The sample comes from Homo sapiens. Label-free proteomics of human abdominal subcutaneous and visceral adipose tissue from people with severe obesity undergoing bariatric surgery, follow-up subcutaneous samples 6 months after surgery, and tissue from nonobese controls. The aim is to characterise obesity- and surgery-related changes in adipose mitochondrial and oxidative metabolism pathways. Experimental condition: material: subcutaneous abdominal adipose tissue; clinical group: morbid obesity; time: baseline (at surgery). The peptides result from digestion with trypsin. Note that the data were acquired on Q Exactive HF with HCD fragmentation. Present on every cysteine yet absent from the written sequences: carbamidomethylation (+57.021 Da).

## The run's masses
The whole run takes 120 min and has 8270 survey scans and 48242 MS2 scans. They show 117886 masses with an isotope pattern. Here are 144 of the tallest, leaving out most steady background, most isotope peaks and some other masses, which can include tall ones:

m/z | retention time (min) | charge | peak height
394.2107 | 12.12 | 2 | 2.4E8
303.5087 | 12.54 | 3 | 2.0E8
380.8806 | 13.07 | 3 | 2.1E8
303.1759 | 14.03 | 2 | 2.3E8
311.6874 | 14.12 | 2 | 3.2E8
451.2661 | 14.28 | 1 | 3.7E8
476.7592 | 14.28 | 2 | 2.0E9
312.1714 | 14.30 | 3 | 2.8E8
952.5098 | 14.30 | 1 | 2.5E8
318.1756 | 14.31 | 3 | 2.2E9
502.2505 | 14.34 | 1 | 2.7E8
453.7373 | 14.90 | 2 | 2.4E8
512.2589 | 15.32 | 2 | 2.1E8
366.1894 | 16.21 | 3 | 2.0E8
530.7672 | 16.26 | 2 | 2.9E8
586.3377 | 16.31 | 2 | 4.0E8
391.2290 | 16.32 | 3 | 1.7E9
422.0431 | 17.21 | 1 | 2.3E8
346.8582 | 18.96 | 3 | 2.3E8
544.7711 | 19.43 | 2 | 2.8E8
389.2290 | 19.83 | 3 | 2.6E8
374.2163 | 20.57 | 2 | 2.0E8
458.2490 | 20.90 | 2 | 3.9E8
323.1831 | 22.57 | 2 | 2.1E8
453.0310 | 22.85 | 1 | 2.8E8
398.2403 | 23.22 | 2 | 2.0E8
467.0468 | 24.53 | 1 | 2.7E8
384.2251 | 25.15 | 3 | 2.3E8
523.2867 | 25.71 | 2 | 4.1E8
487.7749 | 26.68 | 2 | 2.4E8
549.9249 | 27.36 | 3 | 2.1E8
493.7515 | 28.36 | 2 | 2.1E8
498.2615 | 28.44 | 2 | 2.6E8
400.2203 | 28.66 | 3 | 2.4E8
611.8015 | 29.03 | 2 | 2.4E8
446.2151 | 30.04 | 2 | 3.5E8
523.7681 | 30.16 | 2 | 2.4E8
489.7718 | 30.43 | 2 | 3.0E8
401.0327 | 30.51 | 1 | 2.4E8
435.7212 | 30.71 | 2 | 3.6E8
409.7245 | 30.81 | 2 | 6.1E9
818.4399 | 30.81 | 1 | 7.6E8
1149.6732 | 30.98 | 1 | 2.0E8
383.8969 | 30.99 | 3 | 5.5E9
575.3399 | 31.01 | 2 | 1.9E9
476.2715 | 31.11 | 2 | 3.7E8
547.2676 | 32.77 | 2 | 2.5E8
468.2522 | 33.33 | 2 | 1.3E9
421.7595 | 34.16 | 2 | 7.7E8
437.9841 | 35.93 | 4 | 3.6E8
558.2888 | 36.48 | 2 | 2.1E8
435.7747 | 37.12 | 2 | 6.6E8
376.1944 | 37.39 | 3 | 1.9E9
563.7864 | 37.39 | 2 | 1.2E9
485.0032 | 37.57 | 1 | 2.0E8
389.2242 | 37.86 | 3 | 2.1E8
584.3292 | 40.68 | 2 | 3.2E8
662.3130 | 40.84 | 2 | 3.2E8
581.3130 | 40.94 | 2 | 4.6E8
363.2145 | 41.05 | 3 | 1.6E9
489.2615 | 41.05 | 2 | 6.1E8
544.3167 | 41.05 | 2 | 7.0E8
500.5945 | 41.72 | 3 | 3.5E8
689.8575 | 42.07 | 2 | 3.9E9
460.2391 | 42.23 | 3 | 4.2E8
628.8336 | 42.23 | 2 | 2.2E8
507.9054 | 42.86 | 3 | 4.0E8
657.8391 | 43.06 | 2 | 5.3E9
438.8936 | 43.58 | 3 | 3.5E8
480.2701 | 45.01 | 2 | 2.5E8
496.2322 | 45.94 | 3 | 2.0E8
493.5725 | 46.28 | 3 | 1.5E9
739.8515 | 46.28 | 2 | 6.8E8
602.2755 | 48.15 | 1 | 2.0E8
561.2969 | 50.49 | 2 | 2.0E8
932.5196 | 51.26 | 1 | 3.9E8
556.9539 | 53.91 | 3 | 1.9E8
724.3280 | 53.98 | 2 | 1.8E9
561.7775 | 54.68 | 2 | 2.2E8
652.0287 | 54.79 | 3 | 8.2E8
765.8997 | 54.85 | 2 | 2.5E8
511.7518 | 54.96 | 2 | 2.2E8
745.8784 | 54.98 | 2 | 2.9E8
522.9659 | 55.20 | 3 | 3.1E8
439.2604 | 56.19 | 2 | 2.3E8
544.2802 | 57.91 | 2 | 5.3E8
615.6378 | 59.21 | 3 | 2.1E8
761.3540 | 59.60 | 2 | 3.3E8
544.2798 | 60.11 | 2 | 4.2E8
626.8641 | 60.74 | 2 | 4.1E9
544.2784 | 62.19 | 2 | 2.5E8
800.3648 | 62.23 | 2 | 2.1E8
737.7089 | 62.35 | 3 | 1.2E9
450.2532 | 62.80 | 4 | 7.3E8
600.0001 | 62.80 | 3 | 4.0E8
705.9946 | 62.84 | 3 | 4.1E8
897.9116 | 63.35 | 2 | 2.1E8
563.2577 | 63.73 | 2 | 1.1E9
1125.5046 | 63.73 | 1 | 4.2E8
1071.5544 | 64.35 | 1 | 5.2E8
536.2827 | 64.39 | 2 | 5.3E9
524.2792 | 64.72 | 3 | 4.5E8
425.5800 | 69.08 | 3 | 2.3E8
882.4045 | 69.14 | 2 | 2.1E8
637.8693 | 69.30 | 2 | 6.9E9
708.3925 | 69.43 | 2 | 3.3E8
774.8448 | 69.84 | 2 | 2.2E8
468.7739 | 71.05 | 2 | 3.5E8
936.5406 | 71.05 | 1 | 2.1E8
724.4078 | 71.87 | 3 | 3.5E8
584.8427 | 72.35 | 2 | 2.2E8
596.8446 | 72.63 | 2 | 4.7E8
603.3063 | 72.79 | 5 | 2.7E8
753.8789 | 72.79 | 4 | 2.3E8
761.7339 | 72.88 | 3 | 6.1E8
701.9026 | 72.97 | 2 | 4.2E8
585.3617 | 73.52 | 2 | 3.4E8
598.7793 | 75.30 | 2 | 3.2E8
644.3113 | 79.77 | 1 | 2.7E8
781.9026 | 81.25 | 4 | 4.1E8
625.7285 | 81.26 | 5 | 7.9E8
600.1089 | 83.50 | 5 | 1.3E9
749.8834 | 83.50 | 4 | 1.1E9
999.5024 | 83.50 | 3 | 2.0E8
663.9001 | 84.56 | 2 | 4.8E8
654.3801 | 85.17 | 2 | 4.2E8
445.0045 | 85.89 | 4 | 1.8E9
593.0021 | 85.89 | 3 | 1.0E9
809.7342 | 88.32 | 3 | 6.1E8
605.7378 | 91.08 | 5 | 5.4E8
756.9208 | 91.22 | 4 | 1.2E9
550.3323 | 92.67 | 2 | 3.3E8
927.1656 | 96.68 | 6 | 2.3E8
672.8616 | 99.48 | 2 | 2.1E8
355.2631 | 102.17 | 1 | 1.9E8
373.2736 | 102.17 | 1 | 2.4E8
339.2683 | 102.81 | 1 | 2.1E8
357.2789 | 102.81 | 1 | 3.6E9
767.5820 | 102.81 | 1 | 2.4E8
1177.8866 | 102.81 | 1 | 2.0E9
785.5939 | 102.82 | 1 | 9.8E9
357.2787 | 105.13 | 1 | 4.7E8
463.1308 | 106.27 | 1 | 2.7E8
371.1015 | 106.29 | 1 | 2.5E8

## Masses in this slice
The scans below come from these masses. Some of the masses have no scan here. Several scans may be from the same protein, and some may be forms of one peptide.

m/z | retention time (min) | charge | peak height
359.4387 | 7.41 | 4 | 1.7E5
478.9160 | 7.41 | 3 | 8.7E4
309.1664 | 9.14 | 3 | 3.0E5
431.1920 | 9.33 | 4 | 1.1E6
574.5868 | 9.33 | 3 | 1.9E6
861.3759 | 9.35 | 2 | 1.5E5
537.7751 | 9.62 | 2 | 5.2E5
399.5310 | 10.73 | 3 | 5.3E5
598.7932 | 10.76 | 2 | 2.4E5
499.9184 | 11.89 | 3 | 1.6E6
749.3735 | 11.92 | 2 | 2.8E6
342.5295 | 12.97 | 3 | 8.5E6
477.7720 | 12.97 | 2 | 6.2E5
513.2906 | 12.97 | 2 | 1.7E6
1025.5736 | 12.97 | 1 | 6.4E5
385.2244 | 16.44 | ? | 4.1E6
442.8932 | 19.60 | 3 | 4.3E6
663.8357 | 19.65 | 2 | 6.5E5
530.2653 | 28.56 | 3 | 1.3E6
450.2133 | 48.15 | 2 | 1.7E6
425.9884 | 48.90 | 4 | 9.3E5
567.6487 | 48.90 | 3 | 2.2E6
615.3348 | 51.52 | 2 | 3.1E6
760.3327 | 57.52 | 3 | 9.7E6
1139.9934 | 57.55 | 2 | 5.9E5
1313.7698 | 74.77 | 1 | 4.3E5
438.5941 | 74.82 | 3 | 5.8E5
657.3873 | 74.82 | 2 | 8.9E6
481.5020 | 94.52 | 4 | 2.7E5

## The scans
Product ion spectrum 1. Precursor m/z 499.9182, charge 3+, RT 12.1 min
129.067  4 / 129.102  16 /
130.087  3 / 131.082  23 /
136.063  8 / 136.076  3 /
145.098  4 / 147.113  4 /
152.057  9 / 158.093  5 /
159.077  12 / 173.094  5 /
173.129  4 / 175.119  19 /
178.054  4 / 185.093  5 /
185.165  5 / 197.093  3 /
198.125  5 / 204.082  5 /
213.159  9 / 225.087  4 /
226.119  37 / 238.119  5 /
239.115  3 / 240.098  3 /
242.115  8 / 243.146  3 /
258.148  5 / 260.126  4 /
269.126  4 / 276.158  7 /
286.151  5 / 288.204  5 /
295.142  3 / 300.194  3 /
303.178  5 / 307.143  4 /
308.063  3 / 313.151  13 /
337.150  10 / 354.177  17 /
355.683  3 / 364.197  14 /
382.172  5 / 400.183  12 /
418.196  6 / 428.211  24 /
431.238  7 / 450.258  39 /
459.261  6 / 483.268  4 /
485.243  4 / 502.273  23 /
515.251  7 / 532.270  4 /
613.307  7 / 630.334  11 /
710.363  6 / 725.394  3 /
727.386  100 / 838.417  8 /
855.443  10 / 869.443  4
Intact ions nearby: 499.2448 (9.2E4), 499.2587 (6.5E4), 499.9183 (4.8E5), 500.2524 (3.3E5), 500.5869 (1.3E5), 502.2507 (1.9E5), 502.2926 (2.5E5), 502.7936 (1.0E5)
Candidates, best first:
- SATASPQQPQAQQR: 0.99
Labelled peaks:
131.082	a2
145.098	int(AT-CO)
158.093	y1-NH3
159.077	b2
173.094	int(AT)
175.119	y1
185.093	int(SP)
198.125	int(PQ-CO)
226.119	int(PQ)
242.115	b3-H2O
260.126	b3
286.151	y2-NH3
303.178	y2
313.151	b4-H2O
354.177	int(PQQ)
355.683	y6-NH3++
364.197	y6++
400.183	b5-H2O
418.196	b5
431.238	y3
485.243	y4-NH3
502.273	y4
515.251	b6
532.270	y9-NH3++
613.307	y5-NH3
630.334	y5
710.363	y6-NH3
727.386	y6
838.417	y7-NH3
855.443	y7

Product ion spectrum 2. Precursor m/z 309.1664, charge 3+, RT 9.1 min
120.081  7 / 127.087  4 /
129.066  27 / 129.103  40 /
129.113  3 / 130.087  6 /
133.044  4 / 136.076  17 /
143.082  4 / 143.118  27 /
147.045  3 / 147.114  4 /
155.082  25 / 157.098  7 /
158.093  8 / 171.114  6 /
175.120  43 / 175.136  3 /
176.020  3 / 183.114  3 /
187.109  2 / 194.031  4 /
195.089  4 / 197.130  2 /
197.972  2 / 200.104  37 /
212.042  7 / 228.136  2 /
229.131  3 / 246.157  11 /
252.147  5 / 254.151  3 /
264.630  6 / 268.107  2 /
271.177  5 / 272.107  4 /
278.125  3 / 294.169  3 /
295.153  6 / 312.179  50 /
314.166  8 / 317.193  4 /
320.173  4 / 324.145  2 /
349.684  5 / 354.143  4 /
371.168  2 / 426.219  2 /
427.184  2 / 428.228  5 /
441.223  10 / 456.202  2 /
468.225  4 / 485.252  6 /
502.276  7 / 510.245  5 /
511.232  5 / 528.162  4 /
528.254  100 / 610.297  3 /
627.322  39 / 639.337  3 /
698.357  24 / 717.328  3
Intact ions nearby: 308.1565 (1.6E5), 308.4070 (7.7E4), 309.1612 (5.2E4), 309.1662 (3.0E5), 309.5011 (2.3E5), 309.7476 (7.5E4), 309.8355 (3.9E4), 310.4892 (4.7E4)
Candidates, best first:
- VGAAVSEHR: 0.99
Labelled peaks:
129.066	int(GA)
129.103	a2
129.113	immonium R
143.082	int(AA)
143.118	int(AV-CO)
157.098	b2
158.093	y1-NH3
171.114	int(AV)
175.120	y1
187.109	int(VS)
200.104	int(GAA)
228.136	b3
264.630	y4++
294.169	y2-H2O
295.153	y2-NH3
312.179	y2
314.166	y5++
349.684	y6++
354.143	int(SEH)
441.223	y3
510.245	y4-H2O
511.232	y4-NH3
528.254	y4
610.297	y5-NH3
627.322	y5
698.357	y6

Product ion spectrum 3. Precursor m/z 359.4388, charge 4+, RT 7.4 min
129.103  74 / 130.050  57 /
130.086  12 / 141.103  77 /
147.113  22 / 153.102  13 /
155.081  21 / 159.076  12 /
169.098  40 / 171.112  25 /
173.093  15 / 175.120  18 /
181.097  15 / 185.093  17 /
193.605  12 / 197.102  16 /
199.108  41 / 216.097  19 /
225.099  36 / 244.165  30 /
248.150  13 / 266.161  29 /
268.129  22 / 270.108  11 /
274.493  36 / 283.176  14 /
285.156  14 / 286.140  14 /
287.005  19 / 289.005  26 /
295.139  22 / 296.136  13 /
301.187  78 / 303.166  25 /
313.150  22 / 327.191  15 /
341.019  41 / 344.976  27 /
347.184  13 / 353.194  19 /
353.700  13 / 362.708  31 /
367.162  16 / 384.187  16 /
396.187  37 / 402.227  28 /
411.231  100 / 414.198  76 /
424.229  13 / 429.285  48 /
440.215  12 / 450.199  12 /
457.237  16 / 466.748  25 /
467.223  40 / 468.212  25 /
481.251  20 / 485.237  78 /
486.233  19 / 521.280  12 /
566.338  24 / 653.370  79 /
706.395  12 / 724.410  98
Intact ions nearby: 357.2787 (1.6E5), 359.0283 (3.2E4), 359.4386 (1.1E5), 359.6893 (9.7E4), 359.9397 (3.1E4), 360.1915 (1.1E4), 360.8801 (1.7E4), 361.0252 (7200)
Candidates, best first:
- TPSQAEPASHKGPK: 0.98
Labelled peaks:
129.103	y1-H2O
130.086	y1-NH3
141.103	int(PA-CO)
147.113	y1
155.081	int(GP)
159.076	int(AS)
169.098	int(PA)
171.112	a2
181.097	b2-H2O
185.093	int(PS)
197.102	int(SH-CO)
199.108	b2
216.097	int(SQ)
225.099	int(SH)
244.165	y2
266.161	int(HK)
268.129	b3-H2O
274.493	y8+++
283.176	y3-H2O
286.140	b3
295.139	int(PSQ-H2O)
296.136	int(ASH)
301.187	y3
313.150	int(PSQ)
327.191	y6++
353.194	int(SHK)
353.700	y7-H2O++
362.708	y7++
384.187	int(PSQA)
396.187	b4-H2O
402.227	y8-H2O++
411.231	y8++
414.198	b4
424.229	int(ASHK)
429.285	y4
457.237	a5
466.748	y9-H2O++
467.223	b5-H2O
468.212	b5-NH3
485.237	b5
521.280	int(PASHK)
566.338	y5
653.370	y6
706.395	y7-H2O
724.410	y7

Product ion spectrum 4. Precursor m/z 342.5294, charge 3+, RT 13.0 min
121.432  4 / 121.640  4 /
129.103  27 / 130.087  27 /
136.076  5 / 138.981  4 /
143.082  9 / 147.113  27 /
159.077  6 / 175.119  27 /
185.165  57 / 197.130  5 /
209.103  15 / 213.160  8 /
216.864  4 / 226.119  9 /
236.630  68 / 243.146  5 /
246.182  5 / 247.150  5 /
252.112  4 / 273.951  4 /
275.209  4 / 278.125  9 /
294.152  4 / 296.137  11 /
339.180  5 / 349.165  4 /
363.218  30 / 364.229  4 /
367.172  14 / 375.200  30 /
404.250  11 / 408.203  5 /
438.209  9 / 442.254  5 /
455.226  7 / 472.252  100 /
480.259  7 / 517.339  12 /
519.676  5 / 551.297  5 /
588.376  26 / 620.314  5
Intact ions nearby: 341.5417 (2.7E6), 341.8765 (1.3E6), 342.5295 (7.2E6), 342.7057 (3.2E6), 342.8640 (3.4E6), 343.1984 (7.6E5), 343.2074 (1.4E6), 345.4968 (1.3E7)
Candidates, best first:
- AASAHAIGTVK: 0.99
Labelled peaks:
129.103	y1-H2O
130.087	y1-NH3
143.082	b2
147.113	y1
246.182	y2
278.125	int(SAH-H2O)
296.137	int(SAH)
363.218	y7++
367.172	int(ASAH)
404.250	y4
438.209	b5
442.254	y9++
517.339	y5
588.376	y6

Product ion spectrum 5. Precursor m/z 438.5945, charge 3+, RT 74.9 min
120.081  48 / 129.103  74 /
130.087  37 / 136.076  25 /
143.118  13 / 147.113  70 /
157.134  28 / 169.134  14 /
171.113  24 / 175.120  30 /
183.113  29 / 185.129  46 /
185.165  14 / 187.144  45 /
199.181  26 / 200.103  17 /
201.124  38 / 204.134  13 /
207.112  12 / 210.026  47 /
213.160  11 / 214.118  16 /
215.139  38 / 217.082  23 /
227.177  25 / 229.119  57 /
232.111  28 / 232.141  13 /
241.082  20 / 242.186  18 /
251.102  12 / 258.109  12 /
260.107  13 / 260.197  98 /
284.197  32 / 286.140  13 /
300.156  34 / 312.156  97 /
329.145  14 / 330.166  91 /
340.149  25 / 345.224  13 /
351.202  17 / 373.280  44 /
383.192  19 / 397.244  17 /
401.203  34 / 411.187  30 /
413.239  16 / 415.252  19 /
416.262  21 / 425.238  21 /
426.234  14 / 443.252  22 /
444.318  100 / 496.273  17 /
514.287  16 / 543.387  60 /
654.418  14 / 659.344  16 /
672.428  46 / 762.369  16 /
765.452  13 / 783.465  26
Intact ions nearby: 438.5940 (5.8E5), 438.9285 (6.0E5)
Candidates, best first:
- LDTLAQEVALLK: 0.99
Labelled peaks:
129.103	y1-H2O
130.087	y1-NH3
143.118	int(VA-CO)
147.113	y1
157.134	int(LA-CO)
171.113	int(VA)
185.129	int(LA)
187.144	y3++
199.181	int(LL-CO)
200.103	int(AQ)
201.124	a2
215.139	int(TL)
217.082	int(DT)
227.177	int(LL)
229.119	b2
242.186	y2-H2O
258.109	int(QE)
260.197	y2
284.197	int(VAL)
300.156	int(EVA)
312.156	b3-H2O
329.145	int(AQE)
330.166	b3
373.280	y3
401.203	int(DTLA)
413.239	int(EVAL)
425.238	b4-H2O
443.252	b4
444.318	y4
496.273	b5-H2O
514.287	b5
543.387	y5
654.418	y6-H2O
672.428	y6
783.465	y7-NH3

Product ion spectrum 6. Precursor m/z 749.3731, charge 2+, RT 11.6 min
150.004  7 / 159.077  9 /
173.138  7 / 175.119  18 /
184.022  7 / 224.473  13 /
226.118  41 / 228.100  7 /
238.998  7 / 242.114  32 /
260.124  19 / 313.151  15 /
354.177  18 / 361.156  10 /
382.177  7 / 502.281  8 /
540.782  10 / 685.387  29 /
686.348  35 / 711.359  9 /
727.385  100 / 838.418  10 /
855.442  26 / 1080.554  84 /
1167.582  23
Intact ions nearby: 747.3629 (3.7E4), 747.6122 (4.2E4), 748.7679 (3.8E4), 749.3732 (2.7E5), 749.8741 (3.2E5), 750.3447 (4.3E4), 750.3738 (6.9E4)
The same neutral mass as scan 1, at another charge and at about the same time. Shared peaks include that scan's b2, b3, y1, y6 and y7.
Candidates, best first:
- SATASPQQPQAQQR: 0.99
Labelled peaks:
159.077	b2
175.119	y1
226.118	int(PQ)
242.114	b3-H2O
260.124	b3
313.151	b4-H2O
354.177	int(PQQ)
540.782	y9++
727.385	y6
838.418	y7-NH3
855.442	y7
1080.554	y9
1167.582	y10

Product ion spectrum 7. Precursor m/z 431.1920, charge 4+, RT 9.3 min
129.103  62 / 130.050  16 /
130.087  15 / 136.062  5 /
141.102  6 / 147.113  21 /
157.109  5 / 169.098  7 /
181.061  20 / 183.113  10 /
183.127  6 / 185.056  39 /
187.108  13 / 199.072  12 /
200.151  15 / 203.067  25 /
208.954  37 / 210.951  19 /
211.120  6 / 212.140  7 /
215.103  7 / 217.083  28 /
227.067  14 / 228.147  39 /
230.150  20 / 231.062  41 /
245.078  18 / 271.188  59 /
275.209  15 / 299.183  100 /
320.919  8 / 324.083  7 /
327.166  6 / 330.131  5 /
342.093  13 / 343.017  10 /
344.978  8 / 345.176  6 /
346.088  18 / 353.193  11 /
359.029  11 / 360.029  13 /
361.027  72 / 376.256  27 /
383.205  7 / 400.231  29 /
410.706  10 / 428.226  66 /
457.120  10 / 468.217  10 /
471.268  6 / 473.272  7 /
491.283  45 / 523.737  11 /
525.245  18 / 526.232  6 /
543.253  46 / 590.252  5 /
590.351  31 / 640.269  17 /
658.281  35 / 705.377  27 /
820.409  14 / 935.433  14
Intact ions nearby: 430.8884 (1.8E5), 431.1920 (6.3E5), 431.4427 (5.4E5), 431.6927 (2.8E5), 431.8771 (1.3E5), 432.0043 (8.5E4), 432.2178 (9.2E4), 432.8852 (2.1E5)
Candidates, best first:
- RAAEDDEDDDVDTKK: 0.99
Labelled peaks:
129.103	y1-H2O
130.087	y1-NH3
147.113	y1
187.108	int(DV-CO)
199.072	int(DT-H2O)
200.151	a2
203.067	int(DD-CO)
211.120	b2-NH3
212.140	int(TK-H2O)
215.103	int(DV)
217.083	int(DT)
227.067	int(ED-H2O)
228.147	b2
230.150	int(TK)
231.062	int(DD)
245.078	int(ED)
271.188	a3
275.209	y2
299.183	b3
327.166	int(DTK-H2O)
330.131	int(DDV)
345.176	int(DTK)
346.088	int(DDD)
353.193	y6++
376.256	y3
400.231	a4
410.706	y7++
428.226	b4
468.217	y8++
473.272	y4-H2O
491.283	y4
523.737	y9-H2O++
525.245	b5-H2O
526.232	b5-NH3
543.253	b5
590.252	y10++
590.351	y5
640.269	b6-H2O
658.281	b6
705.377	y6
820.409	y7
935.433	y8

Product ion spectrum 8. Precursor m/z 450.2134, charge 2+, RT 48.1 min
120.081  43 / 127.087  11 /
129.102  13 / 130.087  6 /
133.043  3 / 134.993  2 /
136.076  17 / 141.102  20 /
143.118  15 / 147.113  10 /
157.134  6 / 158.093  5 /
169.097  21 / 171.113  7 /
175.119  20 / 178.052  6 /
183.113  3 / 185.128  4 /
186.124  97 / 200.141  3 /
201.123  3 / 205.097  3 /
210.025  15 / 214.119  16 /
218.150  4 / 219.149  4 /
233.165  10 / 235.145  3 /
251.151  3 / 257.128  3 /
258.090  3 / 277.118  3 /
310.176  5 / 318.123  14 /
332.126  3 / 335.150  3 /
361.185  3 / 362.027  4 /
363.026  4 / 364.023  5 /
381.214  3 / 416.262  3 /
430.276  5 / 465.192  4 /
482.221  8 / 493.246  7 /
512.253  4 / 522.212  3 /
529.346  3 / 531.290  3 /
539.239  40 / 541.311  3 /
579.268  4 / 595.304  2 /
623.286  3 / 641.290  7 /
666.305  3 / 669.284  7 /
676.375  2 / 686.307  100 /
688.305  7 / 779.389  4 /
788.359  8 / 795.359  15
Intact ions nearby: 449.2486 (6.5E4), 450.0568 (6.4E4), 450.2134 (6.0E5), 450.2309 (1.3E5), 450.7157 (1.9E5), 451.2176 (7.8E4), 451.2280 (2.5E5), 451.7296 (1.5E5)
Candidates, best first:
- NVFGFCR: 0.98
Labelled peaks:
120.081	immonium F
133.043	immonium C(cam)
158.093	y1-NH3
175.119	y1
186.124	a2
205.097	int(FG)
214.119	b2
318.123	y2-NH3
335.150	y2
361.185	b3
465.192	y3-NH3
482.221	y3
522.212	y4-NH3
539.239	y4
669.284	y5-NH3
686.307	y5

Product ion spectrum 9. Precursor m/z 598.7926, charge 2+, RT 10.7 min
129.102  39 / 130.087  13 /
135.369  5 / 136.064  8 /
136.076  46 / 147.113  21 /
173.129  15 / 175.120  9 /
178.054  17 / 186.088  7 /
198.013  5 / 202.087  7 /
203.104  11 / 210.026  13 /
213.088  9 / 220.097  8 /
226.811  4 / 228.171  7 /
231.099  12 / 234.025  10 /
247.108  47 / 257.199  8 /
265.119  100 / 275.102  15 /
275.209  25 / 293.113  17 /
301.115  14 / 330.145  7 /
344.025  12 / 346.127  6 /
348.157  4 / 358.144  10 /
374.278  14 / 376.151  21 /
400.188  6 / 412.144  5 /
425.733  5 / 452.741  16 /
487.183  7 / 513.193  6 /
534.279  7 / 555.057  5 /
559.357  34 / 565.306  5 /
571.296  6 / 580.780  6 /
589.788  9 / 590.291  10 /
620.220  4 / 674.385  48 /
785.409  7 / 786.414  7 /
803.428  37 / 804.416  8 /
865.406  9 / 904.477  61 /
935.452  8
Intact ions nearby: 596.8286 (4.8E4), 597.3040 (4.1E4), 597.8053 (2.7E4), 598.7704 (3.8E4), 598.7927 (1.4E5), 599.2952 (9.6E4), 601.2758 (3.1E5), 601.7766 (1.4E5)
Candidates, best first:
- EYTEDGQVKK: 0.99
Labelled peaks:
129.102	y1-H2O
130.087	y1-NH3
136.076	immonium Y
147.113	y1
186.088	int(GQ)
203.104	int(TE-CO)
213.088	int(TE-H2O)
228.171	int(VK)
231.099	int(TE)
257.199	y2-H2O
265.119	a2
275.102	b2-H2O
275.209	y2
293.113	b2
301.115	int(DGQ)
346.127	int(TED)
374.278	y3
376.151	b3-H2O
452.741	y8++
534.279	y9++
559.357	y5
589.788	p-H2O++
590.291	p-H2O++ isotope
620.220	b5-H2O
674.385	y6
785.409	y7-H2O
786.414	y7-H2O isotope
803.428	y7
904.477	y8

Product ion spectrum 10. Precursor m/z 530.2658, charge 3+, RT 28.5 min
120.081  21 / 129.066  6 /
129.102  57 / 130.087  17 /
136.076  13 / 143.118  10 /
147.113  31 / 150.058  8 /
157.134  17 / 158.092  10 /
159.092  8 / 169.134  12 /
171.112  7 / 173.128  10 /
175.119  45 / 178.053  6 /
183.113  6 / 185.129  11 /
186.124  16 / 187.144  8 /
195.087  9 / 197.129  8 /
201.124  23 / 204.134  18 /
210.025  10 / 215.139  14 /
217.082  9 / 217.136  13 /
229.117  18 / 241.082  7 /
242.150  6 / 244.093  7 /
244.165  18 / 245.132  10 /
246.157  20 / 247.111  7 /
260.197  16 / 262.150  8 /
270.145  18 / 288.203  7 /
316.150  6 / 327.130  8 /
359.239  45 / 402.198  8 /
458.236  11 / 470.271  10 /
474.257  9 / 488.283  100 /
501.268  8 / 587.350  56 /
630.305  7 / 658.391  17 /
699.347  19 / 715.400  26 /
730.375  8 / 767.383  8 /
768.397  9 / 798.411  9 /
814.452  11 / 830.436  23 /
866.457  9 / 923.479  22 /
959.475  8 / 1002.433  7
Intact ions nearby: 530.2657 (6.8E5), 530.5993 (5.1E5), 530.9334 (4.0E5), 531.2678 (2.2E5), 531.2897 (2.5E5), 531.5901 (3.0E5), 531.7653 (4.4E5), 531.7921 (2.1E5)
Candidates, best first:
- GKSEVEEN(+0.98)GAVEIAR: 0.99
Labelled peaks:
129.066	int(GA)
143.118	int(AV-CO)
157.134	int(IA-CO)
158.092	y1-NH3
171.112	int(AV)
175.119	y1
185.129	int(IA)
186.124	b2
201.124	int(EV-CO)
217.082	int(SE)
229.117	int(EV)
244.093	int(N(+0.98)GA)
246.157	y2
316.150	int(SEV)
359.239	y3
402.198	b4
470.271	y4-H2O
488.283	y4
501.268	b5
587.350	y5
630.305	b6
658.391	y6
715.400	y7
830.436	y8
959.475	y9
1002.433	b10

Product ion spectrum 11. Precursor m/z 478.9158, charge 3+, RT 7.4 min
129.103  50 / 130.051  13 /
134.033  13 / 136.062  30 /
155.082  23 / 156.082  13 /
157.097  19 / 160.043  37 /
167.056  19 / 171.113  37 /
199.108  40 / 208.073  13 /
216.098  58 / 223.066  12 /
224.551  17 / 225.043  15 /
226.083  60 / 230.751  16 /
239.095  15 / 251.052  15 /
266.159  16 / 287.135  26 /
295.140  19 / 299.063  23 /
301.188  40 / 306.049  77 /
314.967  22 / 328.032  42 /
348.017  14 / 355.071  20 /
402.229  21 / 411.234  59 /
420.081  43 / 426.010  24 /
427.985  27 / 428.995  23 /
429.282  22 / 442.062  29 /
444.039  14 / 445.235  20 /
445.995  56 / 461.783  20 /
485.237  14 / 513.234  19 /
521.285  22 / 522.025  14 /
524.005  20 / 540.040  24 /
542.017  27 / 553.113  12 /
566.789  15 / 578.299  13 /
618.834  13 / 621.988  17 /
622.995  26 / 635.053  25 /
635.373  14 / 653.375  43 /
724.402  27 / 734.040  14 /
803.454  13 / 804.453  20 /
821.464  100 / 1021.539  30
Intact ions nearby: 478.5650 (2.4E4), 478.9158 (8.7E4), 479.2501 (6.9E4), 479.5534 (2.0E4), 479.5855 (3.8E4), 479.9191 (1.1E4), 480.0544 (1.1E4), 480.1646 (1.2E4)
The same neutral mass as scan 3, in a different charge state and at about the same time. The peaks in common include scan 3's b2, b5, y3, y4, y6, y7 and y8++.
Candidates, best first:
- TPSQAEPASHKGPK: 0.99
Labelled peaks:
129.103	y1-H2O
171.113	a2
199.108	b2
287.135	int(SQA)
301.188	y3
402.229	y8-H2O++
411.234	y8++
429.282	y4
445.235	y13+++
485.237	b5
513.234	int(PSQAE)
521.285	int(PASHK)
566.789	y11-NH3++
635.373	y6-H2O
653.375	y6
724.402	y7
803.454	y8-H2O
821.464	y8
1021.539	y10

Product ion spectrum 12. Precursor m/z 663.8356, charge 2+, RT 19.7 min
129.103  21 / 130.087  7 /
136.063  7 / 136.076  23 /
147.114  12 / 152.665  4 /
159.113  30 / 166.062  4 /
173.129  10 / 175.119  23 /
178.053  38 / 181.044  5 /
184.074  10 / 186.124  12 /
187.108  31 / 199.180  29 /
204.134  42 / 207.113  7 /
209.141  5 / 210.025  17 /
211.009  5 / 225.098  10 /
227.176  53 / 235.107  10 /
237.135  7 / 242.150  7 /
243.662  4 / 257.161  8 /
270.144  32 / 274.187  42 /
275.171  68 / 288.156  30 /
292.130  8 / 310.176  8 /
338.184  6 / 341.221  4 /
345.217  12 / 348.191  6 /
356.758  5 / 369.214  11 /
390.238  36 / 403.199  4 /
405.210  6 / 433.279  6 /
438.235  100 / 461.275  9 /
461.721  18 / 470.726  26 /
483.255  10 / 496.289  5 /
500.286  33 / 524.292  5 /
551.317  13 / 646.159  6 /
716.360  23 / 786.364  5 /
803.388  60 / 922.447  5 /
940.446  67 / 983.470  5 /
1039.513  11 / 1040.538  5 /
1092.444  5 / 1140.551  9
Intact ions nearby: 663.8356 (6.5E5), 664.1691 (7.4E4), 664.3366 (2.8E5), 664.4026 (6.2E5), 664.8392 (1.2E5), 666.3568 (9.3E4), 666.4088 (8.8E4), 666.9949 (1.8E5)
Candidates, best first:
- SVTVHSSEPEVR: 0.99
Labelled peaks:
159.113	a2
175.119	y1
187.108	b2
209.141	int(VH-CO)
225.098	int(HS)
237.135	int(VH)
257.161	y2-NH3
270.144	b3-H2O
274.187	y2
288.156	b3
338.184	int(TVH)
369.214	b4-H2O
461.721	y8-H2O++
470.726	y8++
483.255	y4-NH3
496.289	a5
500.286	y4
524.292	b5
716.360	y6
786.364	y7-NH3
803.388	y7
922.447	y8-H2O
940.446	y8
1039.513	y9
1140.551	y10

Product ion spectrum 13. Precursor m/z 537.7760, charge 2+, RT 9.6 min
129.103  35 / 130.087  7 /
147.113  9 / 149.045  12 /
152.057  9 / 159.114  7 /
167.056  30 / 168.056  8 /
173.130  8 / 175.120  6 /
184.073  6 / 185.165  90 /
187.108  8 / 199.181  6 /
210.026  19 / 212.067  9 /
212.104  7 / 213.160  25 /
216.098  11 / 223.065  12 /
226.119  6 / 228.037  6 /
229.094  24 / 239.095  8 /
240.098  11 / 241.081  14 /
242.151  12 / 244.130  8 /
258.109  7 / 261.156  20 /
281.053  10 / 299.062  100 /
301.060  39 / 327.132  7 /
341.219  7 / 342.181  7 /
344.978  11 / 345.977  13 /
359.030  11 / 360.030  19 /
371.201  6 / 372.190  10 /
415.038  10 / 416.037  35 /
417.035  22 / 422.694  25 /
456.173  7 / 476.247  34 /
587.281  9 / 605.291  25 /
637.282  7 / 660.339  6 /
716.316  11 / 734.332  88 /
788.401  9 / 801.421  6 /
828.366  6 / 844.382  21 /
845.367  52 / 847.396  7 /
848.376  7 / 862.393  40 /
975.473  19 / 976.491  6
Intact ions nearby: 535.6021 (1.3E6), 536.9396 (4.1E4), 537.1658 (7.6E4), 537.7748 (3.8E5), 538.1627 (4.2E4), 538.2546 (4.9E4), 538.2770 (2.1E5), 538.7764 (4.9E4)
Candidates, best first:
- VLQEESQNK: 0.99
Labelled peaks:
129.103	y1-H2O
130.087	y1-NH3
147.113	y1
185.165	a2
213.160	b2
216.098	int(SQ)
240.098	int(QE-H2O)
242.151	int(LQ)
244.130	y2-NH3
258.109	int(QE)
261.156	y2
341.219	b3
371.201	y3-H2O
372.190	y3-NH3
422.694	y7-H2O++
476.247	y4
587.281	y5-H2O
605.291	y5
716.316	y6-H2O
734.332	y6
844.382	y7-H2O
845.367	y7-NH3
862.393	y7
975.473	y8

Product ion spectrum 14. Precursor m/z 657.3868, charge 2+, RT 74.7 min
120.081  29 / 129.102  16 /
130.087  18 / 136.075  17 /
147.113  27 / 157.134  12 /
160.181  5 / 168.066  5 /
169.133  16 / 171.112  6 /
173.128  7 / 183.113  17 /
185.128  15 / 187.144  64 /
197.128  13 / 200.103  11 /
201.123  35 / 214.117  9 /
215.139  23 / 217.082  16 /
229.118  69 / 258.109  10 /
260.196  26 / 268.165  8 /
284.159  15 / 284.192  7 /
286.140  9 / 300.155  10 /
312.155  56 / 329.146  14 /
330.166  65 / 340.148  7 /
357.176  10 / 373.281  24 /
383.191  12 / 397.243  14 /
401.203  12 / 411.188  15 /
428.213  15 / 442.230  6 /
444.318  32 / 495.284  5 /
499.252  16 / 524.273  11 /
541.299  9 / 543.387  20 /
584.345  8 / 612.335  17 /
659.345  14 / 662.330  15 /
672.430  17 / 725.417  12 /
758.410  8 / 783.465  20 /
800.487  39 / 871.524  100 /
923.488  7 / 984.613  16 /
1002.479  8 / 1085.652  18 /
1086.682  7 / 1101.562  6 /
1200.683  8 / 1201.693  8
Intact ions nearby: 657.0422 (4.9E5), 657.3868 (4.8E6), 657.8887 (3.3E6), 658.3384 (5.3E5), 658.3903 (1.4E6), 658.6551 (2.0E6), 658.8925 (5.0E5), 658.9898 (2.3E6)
The same neutral mass as scan 5, in a different charge state and at about the same time. The peaks in common include scan 5's b2, b3, y1, y2, y3, y4, y5 and y6.
Candidates, best first:
- LDTLAQEVALLK: 0.99
Labelled peaks:
129.102	y1-H2O
130.087	y1-NH3
147.113	y1
157.134	int(LA-CO)
171.112	int(VA)
185.128	int(LA)
187.144	int(TL-CO)
197.128	int(TL-H2O)
200.103	int(AQ)
201.123	a2
215.139	int(TL)
217.082	int(DT)
229.118	b2
258.109	int(QE)
260.196	y2
300.155	int(EVA)
312.155	b3-H2O
329.146	int(AQE)
330.166	b3
357.176	int(QEV)
373.281	y3
401.203	int(DTLA)
428.213	int(AQEV)
442.230	int(LAQE)
444.318	y4
543.387	y5
672.430	y6
783.465	y7-NH3
800.487	y7
871.524	y8
923.488	b9-H2O
984.613	y9
1085.652	y10
1200.683	y11
1201.693	y11 isotope

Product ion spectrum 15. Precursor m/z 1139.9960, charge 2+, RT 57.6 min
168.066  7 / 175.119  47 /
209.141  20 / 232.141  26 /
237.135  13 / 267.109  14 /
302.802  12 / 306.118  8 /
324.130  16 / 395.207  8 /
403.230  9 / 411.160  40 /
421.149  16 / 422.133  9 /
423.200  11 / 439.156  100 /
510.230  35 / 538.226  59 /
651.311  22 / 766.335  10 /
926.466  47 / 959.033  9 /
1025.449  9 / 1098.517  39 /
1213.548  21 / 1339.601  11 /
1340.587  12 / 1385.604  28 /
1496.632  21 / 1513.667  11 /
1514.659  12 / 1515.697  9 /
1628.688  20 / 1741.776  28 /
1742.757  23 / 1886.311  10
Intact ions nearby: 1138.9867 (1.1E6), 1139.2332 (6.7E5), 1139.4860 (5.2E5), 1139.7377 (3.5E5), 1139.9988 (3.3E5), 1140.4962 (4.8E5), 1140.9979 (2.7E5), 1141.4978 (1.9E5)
Candidates, best first:
- DGEHVIDQGDDGDNFYVIDR: 0.99
Labelled peaks:
175.119	y1
209.141	int(HV-CO)
237.135	int(HV)
267.109	int(EH)
306.118	int(GEH-H2O)
324.130	int(GEH)
403.230	y3
411.160	a4
421.149	b4-H2O
423.200	int(GEHV)
439.156	b4
510.230	a5
538.226	b5
651.311	b6
766.335	b7
926.466	y7
1098.517	y9
1213.548	y10
1385.604	y12
1496.632	y13-NH3
1513.667	y13
1514.659	y13 isotope
1628.688	y14
1741.776	y15

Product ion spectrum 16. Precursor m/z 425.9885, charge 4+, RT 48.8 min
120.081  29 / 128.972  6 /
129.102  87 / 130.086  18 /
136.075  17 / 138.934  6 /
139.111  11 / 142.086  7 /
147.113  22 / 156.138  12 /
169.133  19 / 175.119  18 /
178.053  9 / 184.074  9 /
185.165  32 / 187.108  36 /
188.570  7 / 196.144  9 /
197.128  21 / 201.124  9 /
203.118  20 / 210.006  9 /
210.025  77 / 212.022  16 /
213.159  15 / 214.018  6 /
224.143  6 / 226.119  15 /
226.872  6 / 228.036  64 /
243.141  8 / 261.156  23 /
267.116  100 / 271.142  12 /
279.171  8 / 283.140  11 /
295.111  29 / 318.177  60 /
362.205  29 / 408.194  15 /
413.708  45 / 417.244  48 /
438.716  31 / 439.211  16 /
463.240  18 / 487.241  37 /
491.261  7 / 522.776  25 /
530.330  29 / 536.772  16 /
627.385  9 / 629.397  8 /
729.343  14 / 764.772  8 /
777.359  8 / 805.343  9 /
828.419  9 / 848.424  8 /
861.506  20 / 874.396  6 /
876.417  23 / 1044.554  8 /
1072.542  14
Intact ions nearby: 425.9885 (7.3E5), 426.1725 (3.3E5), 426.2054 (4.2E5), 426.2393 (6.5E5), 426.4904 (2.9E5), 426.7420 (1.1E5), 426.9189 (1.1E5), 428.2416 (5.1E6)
Candidates, best first:
- VKDRDDFPVVLVGNK: 0.99
Labelled peaks:
120.081	immonium F
129.102	y1-H2O
130.086	y1-NH3
147.113	y1
261.156	y2
271.142	int(VGN)
318.177	y3
417.244	y4
438.716	b7++
487.241	b8++
530.330	y5
536.772	b9++
629.397	y6
729.343	b6
848.424	a7
876.417	b7
1044.554	a9
1072.542	b9

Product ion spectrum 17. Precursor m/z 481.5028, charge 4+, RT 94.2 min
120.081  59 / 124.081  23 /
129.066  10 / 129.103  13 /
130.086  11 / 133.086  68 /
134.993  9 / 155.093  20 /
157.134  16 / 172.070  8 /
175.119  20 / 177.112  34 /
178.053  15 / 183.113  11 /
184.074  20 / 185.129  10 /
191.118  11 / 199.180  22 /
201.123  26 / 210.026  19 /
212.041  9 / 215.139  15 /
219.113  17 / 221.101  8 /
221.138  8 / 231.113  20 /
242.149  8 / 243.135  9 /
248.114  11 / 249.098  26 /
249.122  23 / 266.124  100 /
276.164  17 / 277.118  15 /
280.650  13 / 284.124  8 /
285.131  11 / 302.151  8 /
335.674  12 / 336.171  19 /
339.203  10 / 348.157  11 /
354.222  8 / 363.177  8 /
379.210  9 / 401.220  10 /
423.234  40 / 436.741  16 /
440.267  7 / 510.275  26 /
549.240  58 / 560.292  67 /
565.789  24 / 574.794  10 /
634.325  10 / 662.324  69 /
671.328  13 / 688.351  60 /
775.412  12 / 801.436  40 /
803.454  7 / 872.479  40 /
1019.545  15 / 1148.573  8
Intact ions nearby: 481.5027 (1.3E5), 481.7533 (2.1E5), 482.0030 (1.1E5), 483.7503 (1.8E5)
Candidates, best first:
- HQPADLLEFALQHFTR: 0.99
Labelled peaks:
120.081	immonium F
157.134	int(AL-CO)
175.119	y1
185.129	int(AL)
191.118	int(FA-CO)
215.139	int(LE-CO)
219.113	int(FA)
231.113	int(FT-H2O)
242.149	int(LQ)
243.135	int(LE)
248.114	b2-H2O
249.098	b2-NH3
249.122	int(FT)
266.124	b2
276.164	y2
277.118	int(EF)
280.650	y4++
284.124	int(PAD)
335.674	y5-H2O++
336.171	y5-NH3++
348.157	int(EFA)
363.177	b3
379.210	int(LQH)
401.220	y6++
423.234	y3
436.741	y7++
510.275	y8++
549.240	b5
560.292	y4
565.789	y9-H2O++
574.794	y9++
634.325	a6
662.324	b6
671.328	y5-NH3
688.351	y5
775.412	b7
801.436	y6
872.479	y7
1019.545	y8
1148.573	y9

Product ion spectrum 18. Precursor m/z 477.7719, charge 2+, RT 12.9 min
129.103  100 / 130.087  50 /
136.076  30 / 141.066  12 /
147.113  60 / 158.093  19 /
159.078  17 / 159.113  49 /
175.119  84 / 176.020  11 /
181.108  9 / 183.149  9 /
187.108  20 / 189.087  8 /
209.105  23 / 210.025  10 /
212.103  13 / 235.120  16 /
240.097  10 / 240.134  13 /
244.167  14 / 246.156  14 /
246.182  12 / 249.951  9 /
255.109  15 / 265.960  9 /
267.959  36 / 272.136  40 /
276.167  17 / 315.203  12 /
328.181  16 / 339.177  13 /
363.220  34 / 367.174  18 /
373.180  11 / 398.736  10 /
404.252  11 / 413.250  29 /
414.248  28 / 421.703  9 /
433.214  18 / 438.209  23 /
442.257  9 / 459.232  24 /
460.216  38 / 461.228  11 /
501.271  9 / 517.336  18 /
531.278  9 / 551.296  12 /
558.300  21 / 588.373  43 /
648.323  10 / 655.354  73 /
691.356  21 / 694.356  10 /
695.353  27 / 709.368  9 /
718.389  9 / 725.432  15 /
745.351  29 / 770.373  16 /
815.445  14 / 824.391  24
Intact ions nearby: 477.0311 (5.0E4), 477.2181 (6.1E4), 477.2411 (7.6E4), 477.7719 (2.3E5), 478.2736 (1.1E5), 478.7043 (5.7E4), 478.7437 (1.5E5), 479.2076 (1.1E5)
Against scan 4, this peptide measures about 71.04 Da lighter. The two peak together, so the shorter may have broken off the longer in the ion source. Shared peaks include that scan's y1, y2, y4, y5, y6, y7++ and y9++. Shifted by that mass: that scan's b5 to 367.174 (b4 here).
Candidates, best first:
- ASAHAIGTVK: 0.99
Labelled peaks:
129.103	y1-H2O
130.087	y1-NH3
141.066	b2-H2O
147.113	y1
159.078	b2
212.103	b3-H2O
246.182	y2
339.177	a4
363.220	y7++
367.174	b4
398.736	y8++
404.252	y4
438.209	b5
442.257	y9++
517.336	y5
551.296	b6
588.373	y6
691.356	b8-H2O
709.368	b8
725.432	y7

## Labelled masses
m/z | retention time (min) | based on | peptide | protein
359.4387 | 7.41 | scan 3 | TPSQAEPASHKGPK | ACACB
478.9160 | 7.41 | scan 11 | TPSQAEPASHKGPK | ACACB
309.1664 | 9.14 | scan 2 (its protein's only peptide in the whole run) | VGAAVSEHR | ARSD (rests on one peptide)
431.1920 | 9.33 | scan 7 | RAAEDDEDDDVDTKK | PTMA
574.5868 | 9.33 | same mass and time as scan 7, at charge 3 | RAAEDDEDDDVDTKK | PTMA
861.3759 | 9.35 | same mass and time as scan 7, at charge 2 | RAAEDDEDDDVDTKK | PTMA
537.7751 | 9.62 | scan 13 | VLQEESQNK | SPTA1
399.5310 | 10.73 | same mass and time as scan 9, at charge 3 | EYTEDGQVKK | TMEM43
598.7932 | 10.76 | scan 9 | EYTEDGQVKK | TMEM43
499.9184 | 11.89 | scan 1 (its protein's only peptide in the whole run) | SATASPQQPQAQQR | SORBS1 (or a close relative) (rests on one peptide)
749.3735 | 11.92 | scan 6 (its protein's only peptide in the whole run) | SATASPQQPQAQQR | SORBS1 (or a close relative) (rests on one peptide)
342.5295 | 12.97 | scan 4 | AASAHAIGTVK | PRKAR2B
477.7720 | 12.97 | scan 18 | ASAHAIGTVK | PRKAR2B
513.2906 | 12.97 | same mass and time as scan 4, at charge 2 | AASAHAIGTVK | PRKAR2B
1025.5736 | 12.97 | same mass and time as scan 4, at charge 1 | AASAHAIGTVK | PRKAR2B
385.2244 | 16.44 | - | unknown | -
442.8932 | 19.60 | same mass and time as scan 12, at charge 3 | SVTVHSSEPEVR | F11R
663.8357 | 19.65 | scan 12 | SVTVHSSEPEVR | F11R
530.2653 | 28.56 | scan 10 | GKSEVEEN(+0.98)GAVEIAR | PRKAR2B
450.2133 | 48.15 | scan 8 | NVFGFCR | HRG
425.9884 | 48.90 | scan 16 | VKDRDDFPVVLVGNK | RRAS
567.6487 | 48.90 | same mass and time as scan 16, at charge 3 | VKDRDDFPVVLVGNK | RRAS
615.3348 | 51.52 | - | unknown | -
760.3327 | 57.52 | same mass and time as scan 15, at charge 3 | DGEHVIDQGDDGDNFYVIDR | PRKAR2B
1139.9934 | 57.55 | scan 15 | DGEHVIDQGDDGDNFYVIDR | PRKAR2B
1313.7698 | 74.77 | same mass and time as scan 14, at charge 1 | LDTLAQEVALLK | CLEC3B
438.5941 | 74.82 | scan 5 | LDTLAQEVALLK | CLEC3B
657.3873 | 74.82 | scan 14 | LDTLAQEVALLK | CLEC3B
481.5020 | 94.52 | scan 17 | HQPADLLEFALQHFTR | PRKAR2B

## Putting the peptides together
- Scans 4, 10, 15, 17 and 18: 5 peptides of cAMP-dependent protein kinase type II-beta regulatory subunit (PRKAR2B, P31323). These scans cover residues 23-38, 177-196, 329-343 and 362-372 of its 418 residues.